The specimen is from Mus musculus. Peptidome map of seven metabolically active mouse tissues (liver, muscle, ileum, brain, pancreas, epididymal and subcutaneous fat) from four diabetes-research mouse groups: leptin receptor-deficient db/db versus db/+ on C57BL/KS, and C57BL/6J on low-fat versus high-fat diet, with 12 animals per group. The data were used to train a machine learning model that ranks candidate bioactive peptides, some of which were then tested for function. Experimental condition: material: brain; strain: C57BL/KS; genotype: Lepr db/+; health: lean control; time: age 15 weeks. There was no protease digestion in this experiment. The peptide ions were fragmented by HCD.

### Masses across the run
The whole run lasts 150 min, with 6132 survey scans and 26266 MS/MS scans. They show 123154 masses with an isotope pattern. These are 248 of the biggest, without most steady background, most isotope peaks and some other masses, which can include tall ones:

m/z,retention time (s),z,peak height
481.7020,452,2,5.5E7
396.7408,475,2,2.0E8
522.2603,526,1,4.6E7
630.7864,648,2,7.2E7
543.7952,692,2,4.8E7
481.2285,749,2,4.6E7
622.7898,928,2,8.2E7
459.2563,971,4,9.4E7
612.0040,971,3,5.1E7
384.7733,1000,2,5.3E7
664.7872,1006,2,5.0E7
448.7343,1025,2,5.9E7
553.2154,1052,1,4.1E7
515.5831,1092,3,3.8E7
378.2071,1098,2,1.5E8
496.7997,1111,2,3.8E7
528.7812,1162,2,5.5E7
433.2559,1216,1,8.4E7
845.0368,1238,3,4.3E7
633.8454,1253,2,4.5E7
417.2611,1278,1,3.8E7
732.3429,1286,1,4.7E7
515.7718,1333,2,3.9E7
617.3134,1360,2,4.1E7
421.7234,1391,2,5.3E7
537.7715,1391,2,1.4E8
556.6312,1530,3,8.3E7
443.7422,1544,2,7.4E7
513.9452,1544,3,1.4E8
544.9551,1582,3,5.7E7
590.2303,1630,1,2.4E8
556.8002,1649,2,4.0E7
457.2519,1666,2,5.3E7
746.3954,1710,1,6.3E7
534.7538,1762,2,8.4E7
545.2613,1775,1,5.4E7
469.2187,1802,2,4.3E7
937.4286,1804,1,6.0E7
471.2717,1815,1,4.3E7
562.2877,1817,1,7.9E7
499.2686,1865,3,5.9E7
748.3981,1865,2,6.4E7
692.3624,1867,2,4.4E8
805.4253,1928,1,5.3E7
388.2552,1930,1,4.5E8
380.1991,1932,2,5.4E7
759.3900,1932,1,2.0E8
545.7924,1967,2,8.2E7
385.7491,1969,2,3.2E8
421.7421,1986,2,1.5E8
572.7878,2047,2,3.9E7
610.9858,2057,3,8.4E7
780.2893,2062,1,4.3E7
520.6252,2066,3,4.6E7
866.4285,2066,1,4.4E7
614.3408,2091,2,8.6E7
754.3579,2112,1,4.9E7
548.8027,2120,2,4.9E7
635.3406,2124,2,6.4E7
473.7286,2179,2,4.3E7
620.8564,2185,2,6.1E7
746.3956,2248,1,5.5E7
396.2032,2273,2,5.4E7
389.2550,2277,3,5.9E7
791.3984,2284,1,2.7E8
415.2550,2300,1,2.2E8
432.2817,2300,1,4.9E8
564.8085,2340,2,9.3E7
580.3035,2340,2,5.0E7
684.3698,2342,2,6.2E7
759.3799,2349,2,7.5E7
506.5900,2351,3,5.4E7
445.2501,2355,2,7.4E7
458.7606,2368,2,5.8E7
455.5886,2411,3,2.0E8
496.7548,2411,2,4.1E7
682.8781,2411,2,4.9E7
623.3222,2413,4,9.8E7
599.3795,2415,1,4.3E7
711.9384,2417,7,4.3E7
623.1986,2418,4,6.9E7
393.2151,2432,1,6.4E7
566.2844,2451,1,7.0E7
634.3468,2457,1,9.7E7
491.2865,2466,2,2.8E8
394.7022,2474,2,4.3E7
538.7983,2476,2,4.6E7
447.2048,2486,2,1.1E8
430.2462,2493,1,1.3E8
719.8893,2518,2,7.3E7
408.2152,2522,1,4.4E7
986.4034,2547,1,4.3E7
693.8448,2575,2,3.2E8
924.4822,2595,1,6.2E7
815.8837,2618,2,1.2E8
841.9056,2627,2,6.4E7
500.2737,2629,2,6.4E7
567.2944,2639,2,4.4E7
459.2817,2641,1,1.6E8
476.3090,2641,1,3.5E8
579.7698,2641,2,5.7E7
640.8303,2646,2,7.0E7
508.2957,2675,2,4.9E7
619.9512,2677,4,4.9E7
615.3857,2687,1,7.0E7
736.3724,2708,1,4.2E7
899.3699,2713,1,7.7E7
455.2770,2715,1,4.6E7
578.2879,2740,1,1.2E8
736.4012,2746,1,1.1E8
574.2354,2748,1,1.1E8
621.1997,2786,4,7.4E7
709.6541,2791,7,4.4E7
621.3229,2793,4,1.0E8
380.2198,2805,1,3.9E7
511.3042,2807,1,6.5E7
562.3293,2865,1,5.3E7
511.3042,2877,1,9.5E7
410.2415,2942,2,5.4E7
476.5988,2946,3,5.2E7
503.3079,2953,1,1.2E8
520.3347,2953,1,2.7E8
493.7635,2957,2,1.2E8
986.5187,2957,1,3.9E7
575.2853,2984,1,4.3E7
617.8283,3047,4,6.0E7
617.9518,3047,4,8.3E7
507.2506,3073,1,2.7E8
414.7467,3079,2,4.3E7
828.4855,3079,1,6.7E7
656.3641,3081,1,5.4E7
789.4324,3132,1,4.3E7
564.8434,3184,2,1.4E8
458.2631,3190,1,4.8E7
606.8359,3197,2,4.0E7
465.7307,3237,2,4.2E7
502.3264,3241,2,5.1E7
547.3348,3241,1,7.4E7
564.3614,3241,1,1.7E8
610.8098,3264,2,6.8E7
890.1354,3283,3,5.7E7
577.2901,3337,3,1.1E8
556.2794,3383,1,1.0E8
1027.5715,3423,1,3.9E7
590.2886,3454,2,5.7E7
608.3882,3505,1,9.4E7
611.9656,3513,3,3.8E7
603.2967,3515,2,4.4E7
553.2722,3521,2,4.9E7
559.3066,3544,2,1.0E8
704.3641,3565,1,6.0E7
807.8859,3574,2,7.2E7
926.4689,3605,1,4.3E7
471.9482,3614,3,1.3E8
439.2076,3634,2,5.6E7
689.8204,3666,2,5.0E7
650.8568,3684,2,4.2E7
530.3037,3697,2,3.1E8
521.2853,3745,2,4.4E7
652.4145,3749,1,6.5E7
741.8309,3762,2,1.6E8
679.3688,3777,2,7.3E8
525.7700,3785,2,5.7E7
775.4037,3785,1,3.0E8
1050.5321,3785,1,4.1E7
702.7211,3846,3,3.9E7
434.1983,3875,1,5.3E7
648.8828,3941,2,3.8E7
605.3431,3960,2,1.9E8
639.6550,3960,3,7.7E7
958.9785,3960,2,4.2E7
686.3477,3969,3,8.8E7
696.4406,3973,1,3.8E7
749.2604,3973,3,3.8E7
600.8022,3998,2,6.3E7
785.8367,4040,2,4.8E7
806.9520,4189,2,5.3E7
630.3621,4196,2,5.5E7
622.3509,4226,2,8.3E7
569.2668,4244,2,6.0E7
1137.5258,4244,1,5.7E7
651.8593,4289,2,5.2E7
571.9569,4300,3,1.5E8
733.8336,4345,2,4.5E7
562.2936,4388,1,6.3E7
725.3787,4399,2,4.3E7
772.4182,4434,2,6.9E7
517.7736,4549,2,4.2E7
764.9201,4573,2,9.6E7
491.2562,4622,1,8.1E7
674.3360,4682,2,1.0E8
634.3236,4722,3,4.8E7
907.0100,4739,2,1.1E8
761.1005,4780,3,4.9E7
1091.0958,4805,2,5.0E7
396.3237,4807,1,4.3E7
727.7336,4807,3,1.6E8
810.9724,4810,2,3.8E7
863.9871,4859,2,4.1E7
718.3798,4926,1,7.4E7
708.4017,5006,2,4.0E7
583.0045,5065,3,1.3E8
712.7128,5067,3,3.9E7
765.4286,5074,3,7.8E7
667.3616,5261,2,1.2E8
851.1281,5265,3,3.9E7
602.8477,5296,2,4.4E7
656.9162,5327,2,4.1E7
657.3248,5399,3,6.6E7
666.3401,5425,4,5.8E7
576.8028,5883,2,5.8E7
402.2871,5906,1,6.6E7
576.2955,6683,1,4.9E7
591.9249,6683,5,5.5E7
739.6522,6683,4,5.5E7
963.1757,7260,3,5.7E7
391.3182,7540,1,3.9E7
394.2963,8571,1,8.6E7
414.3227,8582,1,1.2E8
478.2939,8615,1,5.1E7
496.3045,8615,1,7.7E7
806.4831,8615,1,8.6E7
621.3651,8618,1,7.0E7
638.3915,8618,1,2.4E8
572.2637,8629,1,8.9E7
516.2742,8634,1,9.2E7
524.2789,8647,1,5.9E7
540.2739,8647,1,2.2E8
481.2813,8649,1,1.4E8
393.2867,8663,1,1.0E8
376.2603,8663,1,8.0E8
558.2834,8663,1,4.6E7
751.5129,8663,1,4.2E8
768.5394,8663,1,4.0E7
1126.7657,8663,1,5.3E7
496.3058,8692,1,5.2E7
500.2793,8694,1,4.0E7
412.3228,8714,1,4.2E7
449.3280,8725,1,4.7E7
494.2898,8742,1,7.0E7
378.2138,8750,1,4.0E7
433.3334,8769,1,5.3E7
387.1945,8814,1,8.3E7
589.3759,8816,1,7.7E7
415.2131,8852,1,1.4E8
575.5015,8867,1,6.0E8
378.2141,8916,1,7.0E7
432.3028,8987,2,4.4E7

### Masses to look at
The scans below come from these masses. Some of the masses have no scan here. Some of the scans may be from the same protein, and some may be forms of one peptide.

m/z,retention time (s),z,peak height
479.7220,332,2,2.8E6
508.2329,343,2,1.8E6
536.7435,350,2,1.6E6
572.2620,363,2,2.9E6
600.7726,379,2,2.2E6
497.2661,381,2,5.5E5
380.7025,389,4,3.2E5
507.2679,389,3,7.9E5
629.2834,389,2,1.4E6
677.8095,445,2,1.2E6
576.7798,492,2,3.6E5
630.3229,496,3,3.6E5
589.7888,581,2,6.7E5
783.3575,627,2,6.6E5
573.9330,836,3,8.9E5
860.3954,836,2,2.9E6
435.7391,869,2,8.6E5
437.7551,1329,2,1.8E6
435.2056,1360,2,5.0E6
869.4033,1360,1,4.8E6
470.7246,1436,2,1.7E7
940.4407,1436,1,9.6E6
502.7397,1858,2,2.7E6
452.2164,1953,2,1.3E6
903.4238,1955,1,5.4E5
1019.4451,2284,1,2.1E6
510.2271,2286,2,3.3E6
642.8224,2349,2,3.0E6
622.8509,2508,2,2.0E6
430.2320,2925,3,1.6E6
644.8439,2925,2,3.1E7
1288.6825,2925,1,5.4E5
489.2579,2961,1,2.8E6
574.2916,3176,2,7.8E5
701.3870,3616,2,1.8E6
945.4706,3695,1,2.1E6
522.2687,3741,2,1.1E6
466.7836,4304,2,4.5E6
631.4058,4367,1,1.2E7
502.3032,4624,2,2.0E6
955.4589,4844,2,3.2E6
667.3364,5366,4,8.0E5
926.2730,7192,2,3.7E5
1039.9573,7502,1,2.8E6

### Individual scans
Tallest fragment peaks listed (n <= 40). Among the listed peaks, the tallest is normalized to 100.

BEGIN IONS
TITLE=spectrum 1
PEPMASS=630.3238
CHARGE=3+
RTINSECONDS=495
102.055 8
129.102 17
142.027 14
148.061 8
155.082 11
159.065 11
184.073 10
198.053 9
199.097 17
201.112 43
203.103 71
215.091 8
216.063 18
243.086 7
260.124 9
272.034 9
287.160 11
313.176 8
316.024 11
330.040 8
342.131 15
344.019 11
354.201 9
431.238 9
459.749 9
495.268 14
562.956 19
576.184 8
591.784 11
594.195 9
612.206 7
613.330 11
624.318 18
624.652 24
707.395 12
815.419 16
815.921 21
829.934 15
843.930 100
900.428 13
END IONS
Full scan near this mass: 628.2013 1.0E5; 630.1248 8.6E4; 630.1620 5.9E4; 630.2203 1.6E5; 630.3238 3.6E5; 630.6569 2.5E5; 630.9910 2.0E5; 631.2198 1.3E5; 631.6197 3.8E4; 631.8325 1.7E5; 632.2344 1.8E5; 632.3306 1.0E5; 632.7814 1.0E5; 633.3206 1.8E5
Labelled peaks:
155.082  GP internal
203.103  y_2
260.124  y_3
354.201  b_8++
431.238  b_10++
459.749  b_11++
495.268  b_12++
591.784  y_16++
624.318  precursor-H2O+++
624.652  precursor-NH3+++
707.395  b_8
815.419  b_21++
815.921  b_21++ M+1
843.930  b_22++
900.428  y_12
Suggested sequence: RKGPGPGGPGGAGGARGGAGGGPS
Reliability: high
Protein: Neurogranin (Nrgn, P60761)

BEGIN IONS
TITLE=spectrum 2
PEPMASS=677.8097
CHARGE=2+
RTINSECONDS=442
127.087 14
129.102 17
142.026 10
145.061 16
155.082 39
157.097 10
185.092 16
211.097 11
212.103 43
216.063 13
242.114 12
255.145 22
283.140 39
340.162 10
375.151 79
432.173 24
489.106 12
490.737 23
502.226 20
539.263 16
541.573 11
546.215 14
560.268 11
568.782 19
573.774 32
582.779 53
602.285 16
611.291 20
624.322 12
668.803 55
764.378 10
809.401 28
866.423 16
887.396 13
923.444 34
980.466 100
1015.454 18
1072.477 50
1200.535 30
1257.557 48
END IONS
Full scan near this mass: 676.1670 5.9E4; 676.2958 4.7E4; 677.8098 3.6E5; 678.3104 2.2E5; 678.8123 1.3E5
Labelled peaks:
127.087  a_2
145.061  SG internal
155.082  b_2
157.097  PS-CO internal
185.092  PS internal
212.103  b_3
242.114  GPS internal
255.145  a_4
283.140  b_4
340.162  b_5
375.151  y_4
432.173  y_5
490.737  b_14++
539.263  b_15++
546.215  y_7
573.774  b_16-H2O++
582.779  b_16++
602.285  b_17-H2O++
611.291  b_17++
624.322  b_8
668.803  precursor-H2O++
809.401  b_11
866.423  b_12
887.396  y_11
923.444  b_13
980.466  b_14
1015.454  y_13
1072.477  y_14
1200.535  y_16
1257.557  y_17
Suggested sequence: PGGAGGARGGAGGGPSGD
Reliability: very high
Protein: Neurogranin (Nrgn, P60761)

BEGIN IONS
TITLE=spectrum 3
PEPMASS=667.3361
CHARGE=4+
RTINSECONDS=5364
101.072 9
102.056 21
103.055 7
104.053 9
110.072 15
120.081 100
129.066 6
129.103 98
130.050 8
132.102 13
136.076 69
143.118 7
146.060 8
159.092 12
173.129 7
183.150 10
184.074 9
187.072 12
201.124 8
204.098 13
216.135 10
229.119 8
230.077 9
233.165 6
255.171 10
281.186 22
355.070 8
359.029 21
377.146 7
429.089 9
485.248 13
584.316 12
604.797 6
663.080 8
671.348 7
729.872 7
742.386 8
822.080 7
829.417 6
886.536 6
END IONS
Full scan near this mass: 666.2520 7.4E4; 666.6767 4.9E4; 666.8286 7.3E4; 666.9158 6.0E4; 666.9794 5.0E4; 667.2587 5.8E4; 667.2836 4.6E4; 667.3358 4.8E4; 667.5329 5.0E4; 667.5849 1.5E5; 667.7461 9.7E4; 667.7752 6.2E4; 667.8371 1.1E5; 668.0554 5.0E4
Labelled peaks: no assignments
Suggested sequence: unidentified

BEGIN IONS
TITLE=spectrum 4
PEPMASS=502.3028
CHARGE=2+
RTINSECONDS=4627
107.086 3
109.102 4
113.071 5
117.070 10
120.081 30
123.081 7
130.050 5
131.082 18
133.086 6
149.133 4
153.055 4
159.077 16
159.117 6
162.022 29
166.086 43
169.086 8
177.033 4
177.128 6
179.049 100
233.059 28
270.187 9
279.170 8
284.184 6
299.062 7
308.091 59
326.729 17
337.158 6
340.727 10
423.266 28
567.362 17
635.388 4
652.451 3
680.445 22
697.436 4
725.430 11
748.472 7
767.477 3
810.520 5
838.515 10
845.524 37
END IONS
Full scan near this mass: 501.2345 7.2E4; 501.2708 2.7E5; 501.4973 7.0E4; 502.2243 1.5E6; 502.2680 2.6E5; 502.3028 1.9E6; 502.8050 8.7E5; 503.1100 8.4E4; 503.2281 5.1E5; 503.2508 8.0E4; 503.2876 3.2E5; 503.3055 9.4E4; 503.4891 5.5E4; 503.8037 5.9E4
Labelled peaks:
120.081  imm F
131.082  a_2
159.077  b_2
166.086  y_1
279.170  y_2
423.266  y_7++
567.362  PLRSL internal
635.388  y_5
680.445  PLRSLL internal
697.436  a_7
725.430  b_7
748.472  y_6
810.520  a_8
838.515  b_8
845.524  y_7
Suggested sequence: ASPLRSLLF
Reliability: very high
Protein: Cystatin-C (Cst3, P21460)

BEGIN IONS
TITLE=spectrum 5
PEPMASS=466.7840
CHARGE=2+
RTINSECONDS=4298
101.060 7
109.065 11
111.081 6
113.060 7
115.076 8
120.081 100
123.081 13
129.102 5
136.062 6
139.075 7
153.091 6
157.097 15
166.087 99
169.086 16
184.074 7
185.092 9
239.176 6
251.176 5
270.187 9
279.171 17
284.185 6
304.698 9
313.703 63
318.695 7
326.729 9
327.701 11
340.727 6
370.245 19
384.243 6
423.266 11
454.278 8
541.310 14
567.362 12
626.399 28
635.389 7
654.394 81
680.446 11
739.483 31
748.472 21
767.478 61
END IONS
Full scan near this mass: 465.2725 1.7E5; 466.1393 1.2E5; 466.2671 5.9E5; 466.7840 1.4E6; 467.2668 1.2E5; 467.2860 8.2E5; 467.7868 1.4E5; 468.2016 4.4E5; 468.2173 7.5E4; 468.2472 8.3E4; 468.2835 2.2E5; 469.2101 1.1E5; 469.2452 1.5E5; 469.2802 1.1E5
Relative to scan 4, the neutral mass is about 71.04 Da lighter. The peaks in common include that scan's y_1, y_2, y_5, y_6 and y_7++. Shifted by that mass: scan 4's b_7 to 654.394 (b_6 here), b_8 to 767.478 (b_7 here).
Labelled peaks:
120.081  imm F
157.097  a_2
166.087  y_1
185.092  b_2
279.171  y_2
318.695  b_6-H2O++
327.701  b_6++
384.243  b_7++
423.266  y_7++
454.278  b_4
541.310  b_5
567.362  PLRSL internal
626.399  a_6
635.389  y_5
654.394  b_6
680.446  PLRSLL internal
739.483  a_7
748.472  y_6
767.478  b_7
Suggested sequence: SPLRSLLF
Reliability: very high
Protein: Cystatin-C (Cst3, P21460)

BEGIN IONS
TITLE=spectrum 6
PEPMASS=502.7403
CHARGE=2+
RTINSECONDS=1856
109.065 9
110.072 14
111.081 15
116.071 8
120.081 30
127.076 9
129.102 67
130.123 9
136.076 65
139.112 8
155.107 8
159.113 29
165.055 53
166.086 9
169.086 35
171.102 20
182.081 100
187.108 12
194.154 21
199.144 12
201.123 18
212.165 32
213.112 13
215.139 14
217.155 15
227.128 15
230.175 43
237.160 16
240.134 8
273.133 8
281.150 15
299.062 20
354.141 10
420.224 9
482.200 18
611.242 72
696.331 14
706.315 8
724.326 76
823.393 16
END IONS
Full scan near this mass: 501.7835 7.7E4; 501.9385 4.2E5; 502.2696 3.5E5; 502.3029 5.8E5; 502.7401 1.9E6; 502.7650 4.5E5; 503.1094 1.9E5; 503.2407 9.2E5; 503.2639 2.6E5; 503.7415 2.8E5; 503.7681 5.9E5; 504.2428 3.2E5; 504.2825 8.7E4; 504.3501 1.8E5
Labelled peaks:
110.072  imm H
136.076  imm Y
182.081  y_1
281.150  y_2
354.141  b_3
482.200  b_5
611.242  b_6
696.331  a_7
706.315  b_7-H2O
724.326  b_7
823.393  b_8
Suggested sequence: TDHGAEIVY
Reliability: very high
Protein: Microtubule-associated protein tau (Mapt, P10637)

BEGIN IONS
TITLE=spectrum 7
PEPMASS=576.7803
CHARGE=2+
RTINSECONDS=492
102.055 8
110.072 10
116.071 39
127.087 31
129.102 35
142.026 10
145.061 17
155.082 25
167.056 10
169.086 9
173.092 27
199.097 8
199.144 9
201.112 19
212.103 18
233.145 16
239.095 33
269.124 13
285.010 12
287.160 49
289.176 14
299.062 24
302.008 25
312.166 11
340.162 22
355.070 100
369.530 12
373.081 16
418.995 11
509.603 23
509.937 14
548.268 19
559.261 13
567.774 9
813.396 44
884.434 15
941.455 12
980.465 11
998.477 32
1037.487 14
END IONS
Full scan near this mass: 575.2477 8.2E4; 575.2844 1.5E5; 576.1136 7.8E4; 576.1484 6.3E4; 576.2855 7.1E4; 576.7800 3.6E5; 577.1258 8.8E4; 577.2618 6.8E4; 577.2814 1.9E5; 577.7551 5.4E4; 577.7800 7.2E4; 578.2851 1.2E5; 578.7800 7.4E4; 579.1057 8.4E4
Labelled peaks:
116.071  y_1
127.087  a_2
155.082  b_2
173.092  y_2
212.103  b_3
269.124  b_4
312.166  a_5
340.162  b_5
548.268  y_15++
567.774  precursor-H2O++
813.396  y_11
884.434  y_12
941.455  y_13
980.465  b_14
998.477  y_14
1037.487  b_15
Suggested sequence: GPGGAGGARGGAGGGP
Reliability: high
Protein: Neurogranin (Nrgn, P60761)

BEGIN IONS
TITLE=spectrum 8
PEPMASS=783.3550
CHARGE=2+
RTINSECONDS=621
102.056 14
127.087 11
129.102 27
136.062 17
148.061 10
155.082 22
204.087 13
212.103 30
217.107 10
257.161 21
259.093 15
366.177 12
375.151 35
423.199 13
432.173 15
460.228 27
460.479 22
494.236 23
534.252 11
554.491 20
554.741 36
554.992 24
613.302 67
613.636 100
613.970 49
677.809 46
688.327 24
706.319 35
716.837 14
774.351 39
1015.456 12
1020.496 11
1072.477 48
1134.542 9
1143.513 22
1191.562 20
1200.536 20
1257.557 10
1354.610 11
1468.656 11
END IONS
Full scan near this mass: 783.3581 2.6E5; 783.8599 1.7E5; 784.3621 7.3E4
Compared with scan 2, the neutral mass is about 211.09 Da heavier. The peaks in common include that scan's b_2, b_3, y_4, y_5, y_13, y_14, y_16 and y_17. Moved by the same mass, divided by the ion's charge: that scan's b_4 to 494.236 (b_7 here), b_11 to 1020.496 (b_14 here), b_13 to 1134.542 (b_16 here), b_14 to 1191.562 (b_17 here), b_16++ to 688.327 (b_19++ here).
Labelled peaks:
127.087  a_2
155.082  b_2
212.103  b_3
366.177  b_5
375.151  y_4
423.199  b_6
432.173  y_5
494.236  b_7
677.809  y_18++
688.327  b_19++
706.319  y_19++
716.837  b_20++
774.351  precursor-H2O++
1015.456  y_13
1020.496  b_14
1072.477  y_14
1134.542  b_16
1143.513  y_15
1191.562  b_17
1200.536  y_16
1257.557  y_17
1354.610  y_18
1468.656  y_20
Suggested sequence: PGGPGGAGGARGGAGGGPSGD
Reliability: high
Protein: Neurogranin (Nrgn, P60761)

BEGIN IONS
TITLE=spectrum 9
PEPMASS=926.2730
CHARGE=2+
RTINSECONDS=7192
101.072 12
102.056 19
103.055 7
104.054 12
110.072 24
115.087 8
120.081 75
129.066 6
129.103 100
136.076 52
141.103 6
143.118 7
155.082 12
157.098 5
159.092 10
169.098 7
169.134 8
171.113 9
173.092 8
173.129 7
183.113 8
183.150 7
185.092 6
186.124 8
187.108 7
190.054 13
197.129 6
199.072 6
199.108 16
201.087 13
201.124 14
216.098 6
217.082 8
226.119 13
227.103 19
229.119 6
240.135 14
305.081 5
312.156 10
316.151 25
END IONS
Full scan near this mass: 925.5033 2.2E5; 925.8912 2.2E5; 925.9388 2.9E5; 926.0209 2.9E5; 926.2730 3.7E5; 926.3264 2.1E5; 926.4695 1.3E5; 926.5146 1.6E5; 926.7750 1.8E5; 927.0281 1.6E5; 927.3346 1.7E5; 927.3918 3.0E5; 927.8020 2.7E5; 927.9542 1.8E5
Labelled peaks: no assignments
Suggested sequence: unassigned

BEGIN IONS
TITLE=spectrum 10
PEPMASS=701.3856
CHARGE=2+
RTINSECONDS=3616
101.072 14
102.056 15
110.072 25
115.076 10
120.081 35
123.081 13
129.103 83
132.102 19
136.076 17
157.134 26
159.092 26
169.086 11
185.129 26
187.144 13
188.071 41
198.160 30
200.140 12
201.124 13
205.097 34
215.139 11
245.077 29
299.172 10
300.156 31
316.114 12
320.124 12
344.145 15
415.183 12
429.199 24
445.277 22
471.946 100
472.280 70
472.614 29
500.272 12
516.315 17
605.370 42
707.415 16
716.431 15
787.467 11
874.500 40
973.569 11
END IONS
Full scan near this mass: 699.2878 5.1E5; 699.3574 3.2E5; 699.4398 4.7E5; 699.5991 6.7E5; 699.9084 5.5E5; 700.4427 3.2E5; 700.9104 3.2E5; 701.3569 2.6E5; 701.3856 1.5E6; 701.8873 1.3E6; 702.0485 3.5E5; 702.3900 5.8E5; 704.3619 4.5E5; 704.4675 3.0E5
Labelled peaks:
101.072  imm Q
102.056  imm E
132.102  y_1
157.134  a_2
185.129  b_2
299.172  y_3-H2O
300.156  b_3
316.114  ADE internal
344.145  DEV internal
415.183  ADEV internal
429.199  b_4
445.277  y_4
516.315  y_5
716.431  y_7
787.467  y_8
874.500  y_9
973.569  y_10
Suggested sequence: LADEVSASLAKQGL
Reliability: very high
Protein: Microtubule-associated protein tau (Mapt, P10637)

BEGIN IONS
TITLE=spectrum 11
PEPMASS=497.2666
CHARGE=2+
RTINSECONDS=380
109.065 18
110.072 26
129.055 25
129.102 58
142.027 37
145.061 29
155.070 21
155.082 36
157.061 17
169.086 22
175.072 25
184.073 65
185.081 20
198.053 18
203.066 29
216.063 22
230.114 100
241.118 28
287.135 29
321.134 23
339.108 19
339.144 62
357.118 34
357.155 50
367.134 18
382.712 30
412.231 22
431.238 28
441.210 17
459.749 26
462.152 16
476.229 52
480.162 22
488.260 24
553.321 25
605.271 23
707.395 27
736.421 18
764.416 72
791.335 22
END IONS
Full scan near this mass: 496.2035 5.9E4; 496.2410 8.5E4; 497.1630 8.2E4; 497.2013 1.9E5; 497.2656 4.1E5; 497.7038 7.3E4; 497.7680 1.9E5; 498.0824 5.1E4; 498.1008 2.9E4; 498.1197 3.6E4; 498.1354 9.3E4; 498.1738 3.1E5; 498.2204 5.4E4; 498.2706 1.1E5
Labelled peaks:
230.114  y_3
287.135  y_4
382.712  b_9++
431.238  b_10++
441.210  y_6
459.749  b_11++
488.260  precursor-H2O++
553.321  b_6
707.395  b_8
736.421  a_9
764.416  b_9
Suggested sequence: GRKGPGPGGPGG
Reliability: high
Protein: Neurogranin (Nrgn, P60761)

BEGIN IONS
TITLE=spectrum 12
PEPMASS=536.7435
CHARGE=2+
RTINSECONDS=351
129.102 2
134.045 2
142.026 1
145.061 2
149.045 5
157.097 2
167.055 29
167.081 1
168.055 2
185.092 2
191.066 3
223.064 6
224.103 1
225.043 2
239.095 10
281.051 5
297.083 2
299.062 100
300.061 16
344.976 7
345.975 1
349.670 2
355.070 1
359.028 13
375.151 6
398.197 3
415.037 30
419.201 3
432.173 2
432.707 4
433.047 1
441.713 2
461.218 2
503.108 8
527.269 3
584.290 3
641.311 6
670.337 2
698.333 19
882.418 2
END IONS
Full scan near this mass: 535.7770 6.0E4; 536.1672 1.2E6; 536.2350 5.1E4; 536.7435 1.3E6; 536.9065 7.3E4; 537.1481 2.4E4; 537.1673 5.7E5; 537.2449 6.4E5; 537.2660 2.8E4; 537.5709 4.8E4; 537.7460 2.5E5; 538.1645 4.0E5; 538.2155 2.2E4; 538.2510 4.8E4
Compared with scan 2, the neutral mass is about 282.13 Da lighter. Shared peaks include scan 2's y_4 and y_5. Moved by the same mass, divided by the ion's charge: scan 2's b_11 to 527.269 (b_7 here), b_12 to 584.290 (b_8 here), b_13 to 641.311 (b_9 here), b_14 to 698.333 (b_10 here), b_14++ to 349.670 (b_10++ here).
Labelled peaks:
134.045  y_1
191.066  y_2
349.670  b_10++
375.151  y_4
398.197  b_11++
432.173  y_5
432.707  b_12-H2O++
441.713  b_12++
461.218  b_13-H2O++
527.269  b_7
584.290  b_8
641.311  b_9
670.337  a_10
698.333  b_10
882.418  b_12
Suggested sequence: GGARGGAGGGPSGD
Reliability: very high
Protein: Neurogranin (Nrgn, P60761)

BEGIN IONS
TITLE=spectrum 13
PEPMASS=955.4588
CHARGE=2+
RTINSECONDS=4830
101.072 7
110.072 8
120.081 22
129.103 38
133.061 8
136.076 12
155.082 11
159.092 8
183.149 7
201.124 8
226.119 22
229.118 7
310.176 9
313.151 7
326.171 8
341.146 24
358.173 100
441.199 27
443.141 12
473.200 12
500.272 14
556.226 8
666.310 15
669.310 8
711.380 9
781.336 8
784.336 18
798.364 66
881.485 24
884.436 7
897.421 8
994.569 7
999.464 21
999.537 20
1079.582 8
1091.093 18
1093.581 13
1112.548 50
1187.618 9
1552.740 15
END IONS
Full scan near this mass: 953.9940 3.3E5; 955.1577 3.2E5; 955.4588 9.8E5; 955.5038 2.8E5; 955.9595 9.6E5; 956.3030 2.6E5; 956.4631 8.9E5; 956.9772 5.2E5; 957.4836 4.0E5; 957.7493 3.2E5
Labelled peaks:
133.061  y_1
155.082  PG internal
201.124  DI-CO internal
226.119  PGA internal
229.118  DI internal
326.171  DIP internal
341.146  y_4-NH3
358.173  y_4
441.199  PLDD internal
443.141  PDDD internal
473.200  y_5
556.226  PDDDI internal
669.310  PDDDIL internal
781.336  y_8-NH3
798.364  y_8
884.436  b_8
999.464  b_9
1112.548  b_10
1552.740  b_14
Suggested sequence: SKPDDDILDIPLDDPGAN
Reliability: high
Protein: Neurogranin (Nrgn, P60761)

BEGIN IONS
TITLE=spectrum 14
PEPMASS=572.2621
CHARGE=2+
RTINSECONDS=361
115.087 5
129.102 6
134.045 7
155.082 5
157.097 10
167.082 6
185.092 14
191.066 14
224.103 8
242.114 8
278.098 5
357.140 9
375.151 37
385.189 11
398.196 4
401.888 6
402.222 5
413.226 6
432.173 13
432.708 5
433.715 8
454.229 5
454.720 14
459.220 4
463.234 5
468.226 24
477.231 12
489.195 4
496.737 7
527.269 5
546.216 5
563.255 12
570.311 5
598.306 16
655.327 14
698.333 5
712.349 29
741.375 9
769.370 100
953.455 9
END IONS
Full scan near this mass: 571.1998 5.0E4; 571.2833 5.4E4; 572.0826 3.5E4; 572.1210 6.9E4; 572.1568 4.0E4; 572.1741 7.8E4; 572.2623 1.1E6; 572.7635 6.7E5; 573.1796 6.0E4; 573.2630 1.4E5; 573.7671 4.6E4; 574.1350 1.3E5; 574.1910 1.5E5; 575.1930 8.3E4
Compared with scan 12, the neutral mass is about 71.04 Da heavier. Recurring here: that scan's y_1, y_2, y_4 and y_5. Shifted by that mass, divided by the ion's charge: that scan's b_7 to 598.306 (b_8 here), b_8 to 655.327 (b_9 here), b_9 to 712.349 (b_10 here), b_10 to 769.370 (b_11 here), b_10++ to 385.189 (b_11++ here).
Labelled peaks:
134.045  y_1
155.082  GP internal
157.097  PS-CO internal
167.082  PS-H2O internal
185.092  PS internal
191.066  y_2
224.103  GPS-H2O internal
242.114  GPS internal
278.098  y_3
357.140  y_4-H2O
375.151  y_4
385.189  b_11++
413.226  b_5
432.173  y_5
433.715  b_12++
468.226  b_13-H2O++
477.231  b_13++
489.195  y_6
496.737  b_14-H2O++
527.269  b_7
546.216  y_7
563.255  precursor-H2O++
570.311  a_8
598.306  b_8
655.327  b_9
712.349  b_10
741.375  a_11
769.370  b_11
953.455  b_13
Suggested sequence: AGGARGGAGGGPSGD
Reliability: very high
Protein: Neurogranin (Nrgn, P60761)

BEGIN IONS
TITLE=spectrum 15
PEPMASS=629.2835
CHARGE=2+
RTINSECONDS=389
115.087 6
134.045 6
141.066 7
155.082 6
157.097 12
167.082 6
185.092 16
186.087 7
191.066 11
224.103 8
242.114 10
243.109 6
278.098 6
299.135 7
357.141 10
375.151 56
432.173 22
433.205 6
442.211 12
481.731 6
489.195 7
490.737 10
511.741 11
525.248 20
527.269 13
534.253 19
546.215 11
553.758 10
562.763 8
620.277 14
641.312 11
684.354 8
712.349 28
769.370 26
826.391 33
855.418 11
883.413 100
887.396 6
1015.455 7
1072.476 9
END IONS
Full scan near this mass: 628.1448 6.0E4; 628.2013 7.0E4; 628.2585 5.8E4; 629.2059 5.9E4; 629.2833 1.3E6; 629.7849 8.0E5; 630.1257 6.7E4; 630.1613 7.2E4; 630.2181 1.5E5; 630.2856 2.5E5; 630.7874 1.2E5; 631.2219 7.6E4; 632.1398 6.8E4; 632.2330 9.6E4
Compared with scan 2, this peptide measures about 97.05 Da lighter. Recurring here: that scan's y_4, y_5, y_7, y_11, y_13 and y_14. Moved by the same mass: scan 2's b_4 to 186.087 (b_3 here), b_5 to 243.109 (b_4 here), b_8 to 527.269 (b_7 here), b_11 to 712.349 (b_10 here), b_12 to 769.370 (b_11 here).
Labelled peaks:
134.045  y_1
155.082  GP internal
157.097  PS-CO internal
167.082  PS-H2O internal
185.092  PS internal
186.087  b_3
191.066  y_2
224.103  GPS-H2O internal
242.114  GPS internal
243.109  b_4
278.098  y_3
299.135  GGPS internal
357.141  y_4-H2O
375.151  y_4
432.173  y_5
433.205  b_13-H2O++
442.211  b_13++
481.731  b_14-H2O++
489.195  y_6
490.737  b_14++
525.248  b_15-H2O++
527.269  b_7
534.253  b_15++
546.215  y_7
553.758  b_16-H2O++
562.763  b_16++
620.277  precursor-H2O++
641.312  b_9
684.354  a_10
712.349  b_10
769.370  b_11
826.391  b_12
855.418  a_13
883.413  b_13
887.396  y_11
1015.455  y_13
1072.476  y_14
Suggested sequence: GGAGGARGGAGGGPSGD
Reliability: very high
Protein: Neurogranin (Nrgn, P60761)

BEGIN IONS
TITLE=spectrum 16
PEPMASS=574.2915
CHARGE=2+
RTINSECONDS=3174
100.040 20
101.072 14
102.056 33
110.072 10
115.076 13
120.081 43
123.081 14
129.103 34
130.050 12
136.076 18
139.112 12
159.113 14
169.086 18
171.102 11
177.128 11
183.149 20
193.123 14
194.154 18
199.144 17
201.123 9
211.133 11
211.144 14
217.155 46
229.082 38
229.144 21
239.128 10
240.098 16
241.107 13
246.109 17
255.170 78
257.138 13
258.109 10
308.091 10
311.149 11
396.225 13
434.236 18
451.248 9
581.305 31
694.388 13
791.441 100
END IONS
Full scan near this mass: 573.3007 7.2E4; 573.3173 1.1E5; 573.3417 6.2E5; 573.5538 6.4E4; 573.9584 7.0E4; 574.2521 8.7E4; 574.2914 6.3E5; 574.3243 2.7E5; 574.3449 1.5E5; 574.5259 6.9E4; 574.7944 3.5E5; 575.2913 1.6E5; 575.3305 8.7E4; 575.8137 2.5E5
Labelled peaks:
100.040  b_1
101.072  imm Q
102.056  imm E
120.081  imm F
229.082  b_2
396.225  y_7++
434.236  y_4
451.248  y_8-H2O++
581.305  y_5
694.388  y_6
791.441  y_7
Suggested sequence: (+42.01)-GEQPIFSTRA
Reliability: very high
Protein: Homer protein homolog 1 (Homer1, Q9Z2Y3)

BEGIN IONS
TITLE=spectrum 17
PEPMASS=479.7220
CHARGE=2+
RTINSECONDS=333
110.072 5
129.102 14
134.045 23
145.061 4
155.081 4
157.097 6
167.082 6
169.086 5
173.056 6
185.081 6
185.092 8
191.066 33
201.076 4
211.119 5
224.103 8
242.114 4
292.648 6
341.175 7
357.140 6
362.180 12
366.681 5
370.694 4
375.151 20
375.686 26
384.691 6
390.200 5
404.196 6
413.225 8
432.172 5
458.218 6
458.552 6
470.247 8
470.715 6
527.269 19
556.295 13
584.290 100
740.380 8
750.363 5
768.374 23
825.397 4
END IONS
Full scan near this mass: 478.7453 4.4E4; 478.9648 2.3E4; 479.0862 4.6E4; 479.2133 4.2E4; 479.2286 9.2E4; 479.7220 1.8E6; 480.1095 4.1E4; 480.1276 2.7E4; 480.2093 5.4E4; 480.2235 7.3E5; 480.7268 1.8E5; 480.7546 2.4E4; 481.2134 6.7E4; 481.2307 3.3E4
Compared with scan 12, the neutral mass is about 114.04 Da lighter. The peaks in common include scan 12's y_1, y_2, y_4 and y_5. Shifted by that mass, divided by the ion's charge: scan 12's b_7 to 413.225 (b_5 here), b_8 to 470.247 (b_6 here), b_9 to 527.269 (b_7 here), b_10 to 584.290 (b_8 here), b_10++ to 292.648 (b_8++ here).
Labelled peaks:
134.045  y_1
145.061  SG internal
155.081  GP internal
157.097  PS-CO internal
167.082  PS-H2O internal
173.056  y_2-H2O
185.092  PS internal
191.066  y_2
211.119  b_2-NH3
224.103  GPS-H2O internal
242.114  GPS internal
292.648  b_8++
341.175  b_9++
357.140  y_4-H2O
375.151  y_4
375.686  b_10-H2O++
384.691  b_10++
404.196  b_11-H2O++
413.225  b_5
432.172  y_5
470.247  b_6
470.715  precursor-H2O++
527.269  b_7
556.295  a_8
584.290  b_8
740.380  a_10
750.363  b_10-H2O
768.374  b_10
825.397  b_11
Suggested sequence: ARGGAGGGPSGD
Reliability: very high
Protein: Neurogranin (Nrgn, P60761)

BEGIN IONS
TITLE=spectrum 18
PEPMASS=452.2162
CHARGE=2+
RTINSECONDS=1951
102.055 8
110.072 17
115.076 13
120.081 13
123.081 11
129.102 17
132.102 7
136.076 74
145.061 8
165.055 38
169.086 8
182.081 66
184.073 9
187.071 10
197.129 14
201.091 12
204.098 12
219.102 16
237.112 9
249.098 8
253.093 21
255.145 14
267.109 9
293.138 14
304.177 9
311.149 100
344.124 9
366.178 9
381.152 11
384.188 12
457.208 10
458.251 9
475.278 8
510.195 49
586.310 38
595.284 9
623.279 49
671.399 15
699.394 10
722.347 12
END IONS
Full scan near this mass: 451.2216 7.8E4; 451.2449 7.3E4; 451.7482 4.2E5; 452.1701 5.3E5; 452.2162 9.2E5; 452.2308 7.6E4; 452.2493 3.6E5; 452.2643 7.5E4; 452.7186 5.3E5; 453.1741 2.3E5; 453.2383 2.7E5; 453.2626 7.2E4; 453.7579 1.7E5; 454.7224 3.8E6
Compared with scan 6, this peptide measures about 101.05 Da lighter. Recurring here: scan 6's y_1. Moved by the same mass: that scan's b_3 to 253.093 (b_2 here), b_5 to 381.152 (b_4 here), b_6 to 510.195 (b_5 here), b_7 to 623.279 (b_6 here), b_8 to 722.347 (b_7 here).
Labelled peaks:
102.055  imm E
110.072  imm H
136.076  imm Y
182.081  y_1
253.093  b_2
381.152  b_4
510.195  b_5
595.284  a_6
623.279  b_6
722.347  b_7
Suggested sequence: DHGAEIVY
Reliability: high
Protein: Microtubule-associated protein tau (Mapt, P10637)

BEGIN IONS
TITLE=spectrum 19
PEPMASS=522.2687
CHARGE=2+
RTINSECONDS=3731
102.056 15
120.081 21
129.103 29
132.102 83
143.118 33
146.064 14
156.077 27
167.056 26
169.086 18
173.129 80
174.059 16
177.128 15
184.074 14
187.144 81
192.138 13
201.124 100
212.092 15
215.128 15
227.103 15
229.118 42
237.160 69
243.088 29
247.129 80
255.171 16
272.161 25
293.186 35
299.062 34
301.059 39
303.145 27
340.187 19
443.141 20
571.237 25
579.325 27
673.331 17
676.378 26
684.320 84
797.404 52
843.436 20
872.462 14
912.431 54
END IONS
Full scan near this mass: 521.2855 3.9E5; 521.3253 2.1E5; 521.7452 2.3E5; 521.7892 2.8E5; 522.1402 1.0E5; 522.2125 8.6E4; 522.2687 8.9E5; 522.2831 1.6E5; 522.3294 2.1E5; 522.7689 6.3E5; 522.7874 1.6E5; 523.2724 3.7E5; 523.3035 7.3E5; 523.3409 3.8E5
Labelled peaks:
132.102  y_1
229.118  y_2-H2O
247.129  y_2
443.141  PDDD internal
571.237  b_5
684.320  b_6
797.404  b_7
912.431  b_8
Suggested sequence: KPDDDILDI
Reliability: very high
Protein: Neurogranin (Nrgn, P60761)

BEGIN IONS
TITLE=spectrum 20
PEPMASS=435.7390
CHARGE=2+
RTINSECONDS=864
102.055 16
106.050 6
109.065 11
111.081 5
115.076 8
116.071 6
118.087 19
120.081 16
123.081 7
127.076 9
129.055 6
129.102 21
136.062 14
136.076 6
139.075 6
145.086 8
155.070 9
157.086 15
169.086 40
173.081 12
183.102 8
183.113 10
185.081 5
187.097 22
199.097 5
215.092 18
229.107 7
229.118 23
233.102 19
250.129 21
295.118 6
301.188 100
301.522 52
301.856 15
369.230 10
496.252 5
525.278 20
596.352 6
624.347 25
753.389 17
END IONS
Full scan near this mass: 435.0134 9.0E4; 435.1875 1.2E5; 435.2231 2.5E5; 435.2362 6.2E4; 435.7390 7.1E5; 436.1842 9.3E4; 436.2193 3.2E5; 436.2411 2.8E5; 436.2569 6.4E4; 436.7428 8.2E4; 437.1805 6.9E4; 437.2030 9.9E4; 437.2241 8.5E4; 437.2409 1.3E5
Labelled peaks:
102.055  imm E
118.087  y_1
229.118  y_2-H2O
525.278  b_6
596.352  a_7
624.347  b_7
753.389  b_8
Suggested sequence: KPGGGQVEV
Reliability: high
Protein: Microtubule-associated protein tau (Mapt, P10637)

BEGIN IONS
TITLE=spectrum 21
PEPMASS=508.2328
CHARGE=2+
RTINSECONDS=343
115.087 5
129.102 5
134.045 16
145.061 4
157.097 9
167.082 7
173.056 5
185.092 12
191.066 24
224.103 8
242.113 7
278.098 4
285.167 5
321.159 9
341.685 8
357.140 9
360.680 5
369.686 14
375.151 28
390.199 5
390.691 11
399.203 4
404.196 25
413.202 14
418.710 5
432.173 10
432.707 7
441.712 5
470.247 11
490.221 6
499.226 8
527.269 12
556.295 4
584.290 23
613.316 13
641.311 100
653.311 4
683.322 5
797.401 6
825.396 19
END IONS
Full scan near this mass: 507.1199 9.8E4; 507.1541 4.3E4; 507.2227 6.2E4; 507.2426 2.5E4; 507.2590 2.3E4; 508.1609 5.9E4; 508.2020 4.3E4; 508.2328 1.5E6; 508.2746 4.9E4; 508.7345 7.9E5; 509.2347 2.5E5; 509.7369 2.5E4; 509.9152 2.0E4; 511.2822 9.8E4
Against scan 12, this peptide measures about 57.02 Da lighter. The peaks in common include that scan's y_1, y_2, y_4 and y_5. Moved by the same mass, divided by the ion's charge: scan 12's b_7 to 470.247 (b_6 here), b_8 to 527.269 (b_7 here), b_9 to 584.290 (b_8 here), b_10 to 641.311 (b_9 here), b_10++ to 321.159 (b_9++ here).
Labelled peaks:
134.045  y_1
145.061  SG internal
157.097  PS-CO internal
167.082  PS-H2O internal
173.056  y_2-H2O
185.092  PS internal
191.066  y_2
224.103  GPS-H2O internal
242.113  GPS internal
278.098  y_3
285.167  b_3
321.159  b_9++
357.140  y_4-H2O
360.680  b_10-H2O++
369.686  b_10++
375.151  y_4
404.196  b_11-H2O++
413.202  b_11++
432.173  y_5
432.707  b_12-H2O++
441.712  b_12++
470.247  b_6
499.226  precursor-H2O++
527.269  b_7
556.295  a_8
584.290  b_8
613.316  a_9
641.311  b_9
797.401  a_11
825.396  b_11
Suggested sequence: GARGGAGGGPSGD
Reliability: very high
Protein: Neurogranin (Nrgn, P60761)

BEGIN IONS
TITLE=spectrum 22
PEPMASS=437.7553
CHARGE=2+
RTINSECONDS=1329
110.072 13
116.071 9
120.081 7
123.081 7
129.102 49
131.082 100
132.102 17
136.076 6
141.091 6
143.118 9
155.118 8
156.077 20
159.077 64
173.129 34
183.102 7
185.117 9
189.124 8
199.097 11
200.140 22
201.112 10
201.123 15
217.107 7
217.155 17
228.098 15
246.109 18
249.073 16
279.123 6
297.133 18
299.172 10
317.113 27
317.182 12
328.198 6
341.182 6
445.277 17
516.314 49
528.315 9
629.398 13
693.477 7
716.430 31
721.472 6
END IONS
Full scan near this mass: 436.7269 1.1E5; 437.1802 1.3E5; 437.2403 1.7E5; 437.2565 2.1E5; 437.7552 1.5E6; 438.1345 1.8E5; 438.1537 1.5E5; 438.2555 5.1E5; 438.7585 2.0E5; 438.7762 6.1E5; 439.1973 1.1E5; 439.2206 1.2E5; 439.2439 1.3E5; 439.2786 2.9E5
Relative to scan 10, this peptide measures about 527.26 Da lighter. Recurring here: that scan's y_1, y_4, y_5 and y_7.
Labelled peaks:
131.082  a_2
132.102  y_1
159.077  b_2
173.129  SL-CO internal
189.124  y_2
200.140  AK internal
201.123  SL internal
228.098  b_3-H2O
246.109  b_3
299.172  y_3-H2O
317.182  y_3
328.198  AKQ internal
341.182  b_4-H2O
445.277  y_4
516.314  y_5
629.398  y_6
716.430  y_7
Suggested sequence: SASLAKQGL
Reliability: very high
Protein: Microtubule-associated protein tau (Mapt, P10637)

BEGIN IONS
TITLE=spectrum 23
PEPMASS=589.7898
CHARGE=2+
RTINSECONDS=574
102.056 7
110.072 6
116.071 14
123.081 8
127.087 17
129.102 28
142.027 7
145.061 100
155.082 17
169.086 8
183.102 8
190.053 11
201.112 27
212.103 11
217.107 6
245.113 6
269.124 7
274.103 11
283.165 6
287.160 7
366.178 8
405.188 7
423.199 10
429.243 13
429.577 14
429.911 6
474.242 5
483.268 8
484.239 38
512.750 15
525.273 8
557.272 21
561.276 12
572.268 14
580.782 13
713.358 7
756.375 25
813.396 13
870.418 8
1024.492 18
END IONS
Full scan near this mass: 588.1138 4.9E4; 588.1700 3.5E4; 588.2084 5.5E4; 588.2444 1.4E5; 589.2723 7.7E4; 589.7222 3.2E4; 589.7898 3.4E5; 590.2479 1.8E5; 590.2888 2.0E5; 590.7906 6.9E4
Labelled peaks:
127.087  a_2
155.082  b_2
212.103  b_3
269.124  GPGG internal
366.178  b_5
405.188  b_6-H2O
423.199  b_6
474.242  y_6
484.239  y_13++
512.750  y_14++
561.276  y_15++
580.782  precursor-H2O++
756.375  y_10
813.396  y_11
870.418  y_12
1024.492  y_14
Suggested sequence: GPGPGGPGGAGGARGG
Reliability: high
Protein: Neurogranin (Nrgn, P60761)

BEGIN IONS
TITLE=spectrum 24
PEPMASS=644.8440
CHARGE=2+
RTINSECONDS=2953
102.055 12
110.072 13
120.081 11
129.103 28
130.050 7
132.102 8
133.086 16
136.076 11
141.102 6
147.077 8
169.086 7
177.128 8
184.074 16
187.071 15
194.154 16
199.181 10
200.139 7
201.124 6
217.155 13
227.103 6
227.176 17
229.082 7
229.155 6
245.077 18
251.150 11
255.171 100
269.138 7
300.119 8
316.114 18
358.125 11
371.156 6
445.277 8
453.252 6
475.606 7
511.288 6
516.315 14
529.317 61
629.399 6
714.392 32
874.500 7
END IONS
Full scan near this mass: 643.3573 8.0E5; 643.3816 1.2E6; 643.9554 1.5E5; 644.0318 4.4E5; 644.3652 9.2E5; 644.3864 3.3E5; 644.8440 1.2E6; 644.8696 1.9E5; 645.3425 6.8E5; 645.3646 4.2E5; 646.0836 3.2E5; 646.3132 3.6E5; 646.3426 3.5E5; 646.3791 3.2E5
Relative to scan 10, the neutral mass is about 113.08 Da lighter. The peaks in common include scan 10's y_1, y_4, y_5 and y_9. Moved by the same mass: that scan's b_3 to 187.071 (b_2 here), b_4 to 316.114 (b_3 here).
Labelled peaks:
102.055  imm E
132.102  y_1
187.071  b_2
316.114  b_3
445.277  y_4
516.315  y_5
629.399  y_6
874.500  y_9
Suggested sequence: ADEVSASLAKQGL
Reliability: high
Protein: Microtubule-associated protein tau (Mapt, P10637)

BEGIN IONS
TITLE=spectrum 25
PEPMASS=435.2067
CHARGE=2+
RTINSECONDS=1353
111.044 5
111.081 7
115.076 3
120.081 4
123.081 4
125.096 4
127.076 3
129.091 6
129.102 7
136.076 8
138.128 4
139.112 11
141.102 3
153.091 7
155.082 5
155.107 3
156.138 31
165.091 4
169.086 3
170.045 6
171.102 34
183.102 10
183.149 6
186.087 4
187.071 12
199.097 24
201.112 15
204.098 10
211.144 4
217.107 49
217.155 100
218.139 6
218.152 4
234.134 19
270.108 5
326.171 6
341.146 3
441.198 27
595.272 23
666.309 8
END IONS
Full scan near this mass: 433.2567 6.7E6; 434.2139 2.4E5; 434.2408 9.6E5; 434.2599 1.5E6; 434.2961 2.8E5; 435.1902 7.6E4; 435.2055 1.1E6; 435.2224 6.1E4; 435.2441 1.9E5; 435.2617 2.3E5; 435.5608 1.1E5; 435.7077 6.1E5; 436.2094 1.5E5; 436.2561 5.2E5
Labelled peaks:
183.149  a_2
186.087  y_2-H2O
187.071  y_2-NH3
204.098  y_2
211.144  b_2
326.171  b_3
441.198  b_4
595.272  b_6
666.309  b_7
Suggested sequence: PLDDPGANA
Reliability: very high
Protein: Neurogranin (Nrgn, P60761)

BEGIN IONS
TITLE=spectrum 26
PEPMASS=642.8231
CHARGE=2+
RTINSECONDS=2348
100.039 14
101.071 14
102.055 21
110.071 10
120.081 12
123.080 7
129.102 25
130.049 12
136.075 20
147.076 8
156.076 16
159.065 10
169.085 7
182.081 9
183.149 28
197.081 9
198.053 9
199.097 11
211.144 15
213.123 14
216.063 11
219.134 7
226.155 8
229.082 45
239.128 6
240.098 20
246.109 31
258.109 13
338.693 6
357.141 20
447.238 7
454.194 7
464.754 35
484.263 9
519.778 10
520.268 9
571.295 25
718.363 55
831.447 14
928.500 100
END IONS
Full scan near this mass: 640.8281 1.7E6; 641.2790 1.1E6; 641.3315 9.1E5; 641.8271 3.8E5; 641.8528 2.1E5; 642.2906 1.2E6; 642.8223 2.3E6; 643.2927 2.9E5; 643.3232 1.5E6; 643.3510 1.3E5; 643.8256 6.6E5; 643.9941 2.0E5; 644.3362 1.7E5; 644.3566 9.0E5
Relative to scan 16, this peptide measures about 137.06 Da heavier. The peaks in common include that scan's b_1 and b_2. Shifted by that mass, divided by the ion's charge: scan 16's y_4 to 571.295 (y_5 here), y_5 to 718.363 (y_6 here), y_6 to 831.447 (y_7 here), y_7 to 928.500 (y_8 here), y_7++ to 464.754 (y_8++ here).
Labelled peaks:
100.039  b_1
101.071  imm Q
102.055  imm E
110.071  imm H
120.081  imm F
156.076  y_1
183.149  PI-CO internal
211.144  PI internal
229.082  b_2
240.098  EQ-H2O internal
258.109  EQ internal
357.141  b_3
454.194  b_4
464.754  y_8++
484.263  y_4
519.778  y_9-H2O++
520.268  y_9-NH3++
571.295  y_5
718.363  y_6
831.447  y_7
928.500  y_8
Suggested sequence: (+42.01)-GEQPIFSTRAH
Reliability: very high
Protein: Homer protein homolog 1 (Homer1, Q9Z2Y3)

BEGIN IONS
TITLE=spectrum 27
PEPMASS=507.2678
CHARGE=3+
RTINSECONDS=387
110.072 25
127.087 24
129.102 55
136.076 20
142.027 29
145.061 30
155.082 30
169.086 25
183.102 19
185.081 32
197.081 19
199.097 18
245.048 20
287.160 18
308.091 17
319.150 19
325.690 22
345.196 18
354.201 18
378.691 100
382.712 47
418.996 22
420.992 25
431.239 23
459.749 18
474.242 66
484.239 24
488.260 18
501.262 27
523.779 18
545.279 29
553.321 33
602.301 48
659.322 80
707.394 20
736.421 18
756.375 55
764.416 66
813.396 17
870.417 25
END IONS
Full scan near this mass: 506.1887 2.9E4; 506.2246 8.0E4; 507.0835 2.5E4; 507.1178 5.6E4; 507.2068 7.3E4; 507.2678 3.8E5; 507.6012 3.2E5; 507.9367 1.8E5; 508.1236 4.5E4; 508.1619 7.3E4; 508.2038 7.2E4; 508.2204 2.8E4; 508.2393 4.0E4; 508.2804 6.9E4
Compared with scan 23, the neutral mass is about 341.22 Da heavier. The peaks in common include scan 23's y_6, y_10, y_11, y_12 and y_13++. Shifted by that mass: that scan's b_3 to 553.321 (b_6 here), b_5 to 707.394 (b_8 here), b_6 to 764.416 (b_9 here).
Labelled peaks:
127.087  GP-CO internal
155.082  GP internal
325.690  b_7++
345.196  b_8-H2O++
354.201  b_8++
378.691  y_10++
382.712  b_9++
431.239  b_10++
459.749  b_11++
474.242  y_6
484.239  y_13++
488.260  b_12++
501.262  precursor-H2O+++
523.779  b_13++
545.279  y_7
553.321  b_6
602.301  y_8
659.322  y_9
707.394  b_8
736.421  a_9
756.375  y_10
764.416  b_9
813.396  y_11
870.417  y_12
Suggested sequence: GRKGPGPGGPGGAGGARGG
Reliability: high
Protein: Neurogranin (Nrgn, P60761)

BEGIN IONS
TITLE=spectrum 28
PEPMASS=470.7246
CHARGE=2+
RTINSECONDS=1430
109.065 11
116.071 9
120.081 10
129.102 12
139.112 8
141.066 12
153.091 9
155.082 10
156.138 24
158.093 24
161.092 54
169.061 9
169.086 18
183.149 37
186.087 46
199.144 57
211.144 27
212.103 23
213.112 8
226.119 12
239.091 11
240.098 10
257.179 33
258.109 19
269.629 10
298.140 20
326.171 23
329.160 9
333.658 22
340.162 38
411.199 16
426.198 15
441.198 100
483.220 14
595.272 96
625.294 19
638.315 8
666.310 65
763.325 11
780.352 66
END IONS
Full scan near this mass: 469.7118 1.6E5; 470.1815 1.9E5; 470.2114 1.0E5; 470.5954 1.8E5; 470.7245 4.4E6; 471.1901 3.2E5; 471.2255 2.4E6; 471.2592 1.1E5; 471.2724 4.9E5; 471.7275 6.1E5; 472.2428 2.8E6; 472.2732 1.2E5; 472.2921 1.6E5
Relative to scan 25, the neutral mass is about 71.04 Da heavier. The peaks in common include that scan's b_2, b_3, b_4, b_6 and b_7.
Labelled peaks:
155.082  PG internal
158.093  AN-CO internal
161.092  y_2
183.149  a_2
186.087  AN internal
211.144  b_2
226.119  PGA internal
258.109  y_3-NH3
326.171  b_3
340.162  PGAN internal
411.199  PGANA internal
441.198  b_4
483.220  y_6-NH3
595.272  b_6
638.315  a_7
666.310  b_7
763.325  b_8-NH3
780.352  b_8
Suggested sequence: PLDDPGANAA
Reliability: very high
Protein: Neurogranin (Nrgn, P60761)

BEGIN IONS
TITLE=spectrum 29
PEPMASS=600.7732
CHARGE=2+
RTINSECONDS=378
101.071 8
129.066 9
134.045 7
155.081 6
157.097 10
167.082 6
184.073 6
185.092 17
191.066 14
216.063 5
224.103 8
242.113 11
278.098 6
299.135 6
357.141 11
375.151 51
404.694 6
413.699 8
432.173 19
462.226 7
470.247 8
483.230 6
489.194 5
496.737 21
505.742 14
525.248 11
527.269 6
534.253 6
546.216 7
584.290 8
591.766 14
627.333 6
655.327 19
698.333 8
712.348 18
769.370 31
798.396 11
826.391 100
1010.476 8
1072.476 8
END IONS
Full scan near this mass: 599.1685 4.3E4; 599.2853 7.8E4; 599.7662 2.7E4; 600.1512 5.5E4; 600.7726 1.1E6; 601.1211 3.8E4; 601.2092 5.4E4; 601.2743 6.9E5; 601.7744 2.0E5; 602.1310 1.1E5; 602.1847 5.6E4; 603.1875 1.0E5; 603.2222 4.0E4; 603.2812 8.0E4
Relative to scan 15, this peptide measures about 57.02 Da lighter. Shared peaks include that scan's y_1, y_2, y_3, y_4, y_5, y_6, y_7 and y_14. Moved by the same mass: that scan's b_3 to 129.066 (b_2 here), b_7 to 470.247 (b_6 here), b_9 to 584.290 (b_8 here), b_10 to 655.327 (b_9 here), b_11 to 712.348 (b_10 here).
Labelled peaks:
101.071  a_2
129.066  b_2
134.045  y_1
155.081  GP internal
157.097  PS-CO internal
167.082  PS-H2O internal
185.092  PS internal
191.066  y_2
224.103  GPS-H2O internal
242.113  GPS internal
278.098  y_3
299.135  GGPS internal
357.141  y_4-H2O
375.151  y_4
404.694  b_12-H2O++
413.699  b_12++
432.173  y_5
462.226  b_13++
470.247  b_6
489.194  y_6
496.737  b_14-H2O++
505.742  b_14++
525.248  b_15-H2O++
527.269  b_7
534.253  b_15++
546.216  y_7
584.290  b_8
591.766  precursor-H2O++
627.333  a_9
655.327  b_9
712.348  b_10
769.370  b_11
798.396  a_12
826.391  b_12
1010.476  b_14
1072.476  y_14
Suggested sequence: GAGGARGGAGGGPSGD
Reliability: very high
Protein: Neurogranin (Nrgn, P60761)

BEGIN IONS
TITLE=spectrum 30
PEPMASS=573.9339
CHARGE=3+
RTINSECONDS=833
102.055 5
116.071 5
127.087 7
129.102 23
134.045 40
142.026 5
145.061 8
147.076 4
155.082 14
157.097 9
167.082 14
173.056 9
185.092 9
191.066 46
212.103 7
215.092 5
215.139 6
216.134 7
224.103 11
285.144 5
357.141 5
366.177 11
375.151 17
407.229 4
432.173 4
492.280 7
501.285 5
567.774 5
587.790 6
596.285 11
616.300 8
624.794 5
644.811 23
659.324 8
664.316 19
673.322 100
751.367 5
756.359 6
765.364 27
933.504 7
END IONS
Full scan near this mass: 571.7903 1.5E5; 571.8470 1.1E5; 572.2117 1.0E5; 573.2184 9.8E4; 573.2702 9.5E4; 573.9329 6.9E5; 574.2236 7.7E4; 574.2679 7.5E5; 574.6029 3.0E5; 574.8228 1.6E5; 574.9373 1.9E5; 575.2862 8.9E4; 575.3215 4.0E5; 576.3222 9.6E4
Relative to scan 8, the neutral mass is about 154.08 Da heavier. The peaks in common include that scan's b_2, y_4 and y_5. Moved by the same mass, divided by the ion's charge: scan 8's b_3 to 366.177 (b_5 here), b_19++ to 765.364 (b_21++ here).
Labelled peaks:
127.087  a_2
134.045  y_1
145.061  SG internal
155.082  b_2
157.097  PS-CO internal
167.082  PS-H2O internal
173.056  y_2-H2O
185.092  PS internal
191.066  y_2
212.103  GPG internal
357.141  y_4-H2O
366.177  b_5
375.151  y_4
432.173  y_5
587.790  b_16++
616.300  b_17++
644.811  b_18++
664.316  b_19-H2O++
673.322  b_19++
756.359  b_21-H2O++
765.364  b_21++
Suggested sequence: PGPGGPGGAGGARGGAGGGPSGD
Reliability: high
Protein: Neurogranin (Nrgn, P60761)

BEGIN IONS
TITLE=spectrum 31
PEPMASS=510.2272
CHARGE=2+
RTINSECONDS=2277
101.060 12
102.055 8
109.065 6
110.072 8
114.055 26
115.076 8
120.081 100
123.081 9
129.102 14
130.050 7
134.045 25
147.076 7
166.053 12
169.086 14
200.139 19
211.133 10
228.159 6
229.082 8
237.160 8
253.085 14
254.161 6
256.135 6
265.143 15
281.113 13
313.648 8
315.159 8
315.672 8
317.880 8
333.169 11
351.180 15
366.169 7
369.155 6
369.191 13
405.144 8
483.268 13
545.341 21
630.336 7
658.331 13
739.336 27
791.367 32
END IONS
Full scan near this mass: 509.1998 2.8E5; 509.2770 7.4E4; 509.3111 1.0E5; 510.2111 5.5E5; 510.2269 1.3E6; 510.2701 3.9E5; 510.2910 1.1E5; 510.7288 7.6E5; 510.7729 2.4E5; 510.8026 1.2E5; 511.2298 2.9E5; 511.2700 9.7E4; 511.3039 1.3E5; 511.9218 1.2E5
Labelled peaks:
102.055  imm E
114.055  b_1
120.081  imm F
134.045  y_1
229.082  b_2
254.161  PR internal
281.113  y_2
369.191  DPR internal
658.331  PRQEF internal
739.336  b_6
791.367  y_6
Suggested sequence: (+42.01)-ADPRQEFD
Reliability: high
Protein: Microtubule-associated protein tau (Mapt, P10637)

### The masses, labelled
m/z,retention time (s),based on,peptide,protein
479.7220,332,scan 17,ARGGAGGGPSGD,Nrgn
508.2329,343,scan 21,GARGGAGGGPSGD,Nrgn
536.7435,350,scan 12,GGARGGAGGGPSGD,Nrgn
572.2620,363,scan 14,AGGARGGAGGGPSGD,Nrgn
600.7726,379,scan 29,GAGGARGGAGGGPSGD,Nrgn
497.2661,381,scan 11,GRKGPGPGGPGG,Nrgn
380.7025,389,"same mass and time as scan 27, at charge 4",GRKGPGPGGPGGAGGARGG,Nrgn
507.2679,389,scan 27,GRKGPGPGGPGGAGGARGG,Nrgn
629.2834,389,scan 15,GGAGGARGGAGGGPSGD,Nrgn
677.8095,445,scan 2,PGGAGGARGGAGGGPSGD,Nrgn
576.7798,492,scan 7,GPGGAGGARGGAGGGP,Nrgn
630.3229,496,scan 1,RKGPGPGGPGGAGGARGGAGGGPS,Nrgn
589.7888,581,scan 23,GPGPGGPGGAGGARGG,Nrgn
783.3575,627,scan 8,PGGPGGAGGARGGAGGGPSGD,Nrgn
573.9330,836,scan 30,PGPGGPGGAGGARGGAGGGPSGD,Nrgn
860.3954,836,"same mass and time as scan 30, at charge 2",PGPGGPGGAGGARGGAGGGPSGD,Nrgn
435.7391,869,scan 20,KPGGGQVEV,Mapt
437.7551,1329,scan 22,SASLAKQGL,Mapt
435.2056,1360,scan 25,PLDDPGANA,Nrgn
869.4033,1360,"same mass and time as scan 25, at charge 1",PLDDPGANA,Nrgn
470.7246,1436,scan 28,PLDDPGANAA,Nrgn
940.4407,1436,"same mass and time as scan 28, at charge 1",PLDDPGANAA,Nrgn
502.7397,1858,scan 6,TDHGAEIVY,Mapt
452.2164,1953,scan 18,DHGAEIVY,Mapt
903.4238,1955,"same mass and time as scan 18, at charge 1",DHGAEIVY,Mapt
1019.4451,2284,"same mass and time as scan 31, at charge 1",(+42.01)-ADPRQEFD,Mapt
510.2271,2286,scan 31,(+42.01)-ADPRQEFD,Mapt
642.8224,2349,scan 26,(+42.01)-GEQPIFSTRAH,Homer1
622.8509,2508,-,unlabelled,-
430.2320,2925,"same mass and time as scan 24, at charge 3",ADEVSASLAKQGL,Mapt
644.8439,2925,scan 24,ADEVSASLAKQGL,Mapt
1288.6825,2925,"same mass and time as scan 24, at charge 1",ADEVSASLAKQGL,Mapt
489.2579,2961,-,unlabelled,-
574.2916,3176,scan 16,(+42.01)-GEQPIFSTRA,Homer1
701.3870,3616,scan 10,LADEVSASLAKQGL,Mapt
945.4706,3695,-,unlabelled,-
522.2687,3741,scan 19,KPDDDILDI,Nrgn
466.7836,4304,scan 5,SPLRSLLF,Cst3
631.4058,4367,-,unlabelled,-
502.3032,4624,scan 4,ASPLRSLLF,Cst3
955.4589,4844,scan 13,SKPDDDILDIPLDDPGAN,Nrgn
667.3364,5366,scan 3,unlabelled,-
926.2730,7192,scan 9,unlabelled,-
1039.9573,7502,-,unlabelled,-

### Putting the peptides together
- Scans 1, 2, 7, 8, 11, 12, 13, 14, 15, 17, 19, 21, 23, 25, 27, 28, 29 and 30: 18 peptides of Neurogranin (Nrgn, P60761). These scans cover residues 10-29 and 52-78 of its 78 residues.
- Scans 4 and 5: 2 peptides of Cystatin-C (Cst3, P21460). These scans cover residues 2-10 of its 140 residues.
- Scans 6, 10, 18, 20, 22, 24 and 31: 7 peptides of Microtubule-associated protein tau (Mapt, P10637). These scans cover residues 2-9, 623-631, 678-686 and 720-733 of its 733 residues.
- Scans 16 and 26: 2 peptides of Homer protein homolog 1 (Homer1, Q9Z2Y3). These scans cover residues 2-12 of its 366 residues.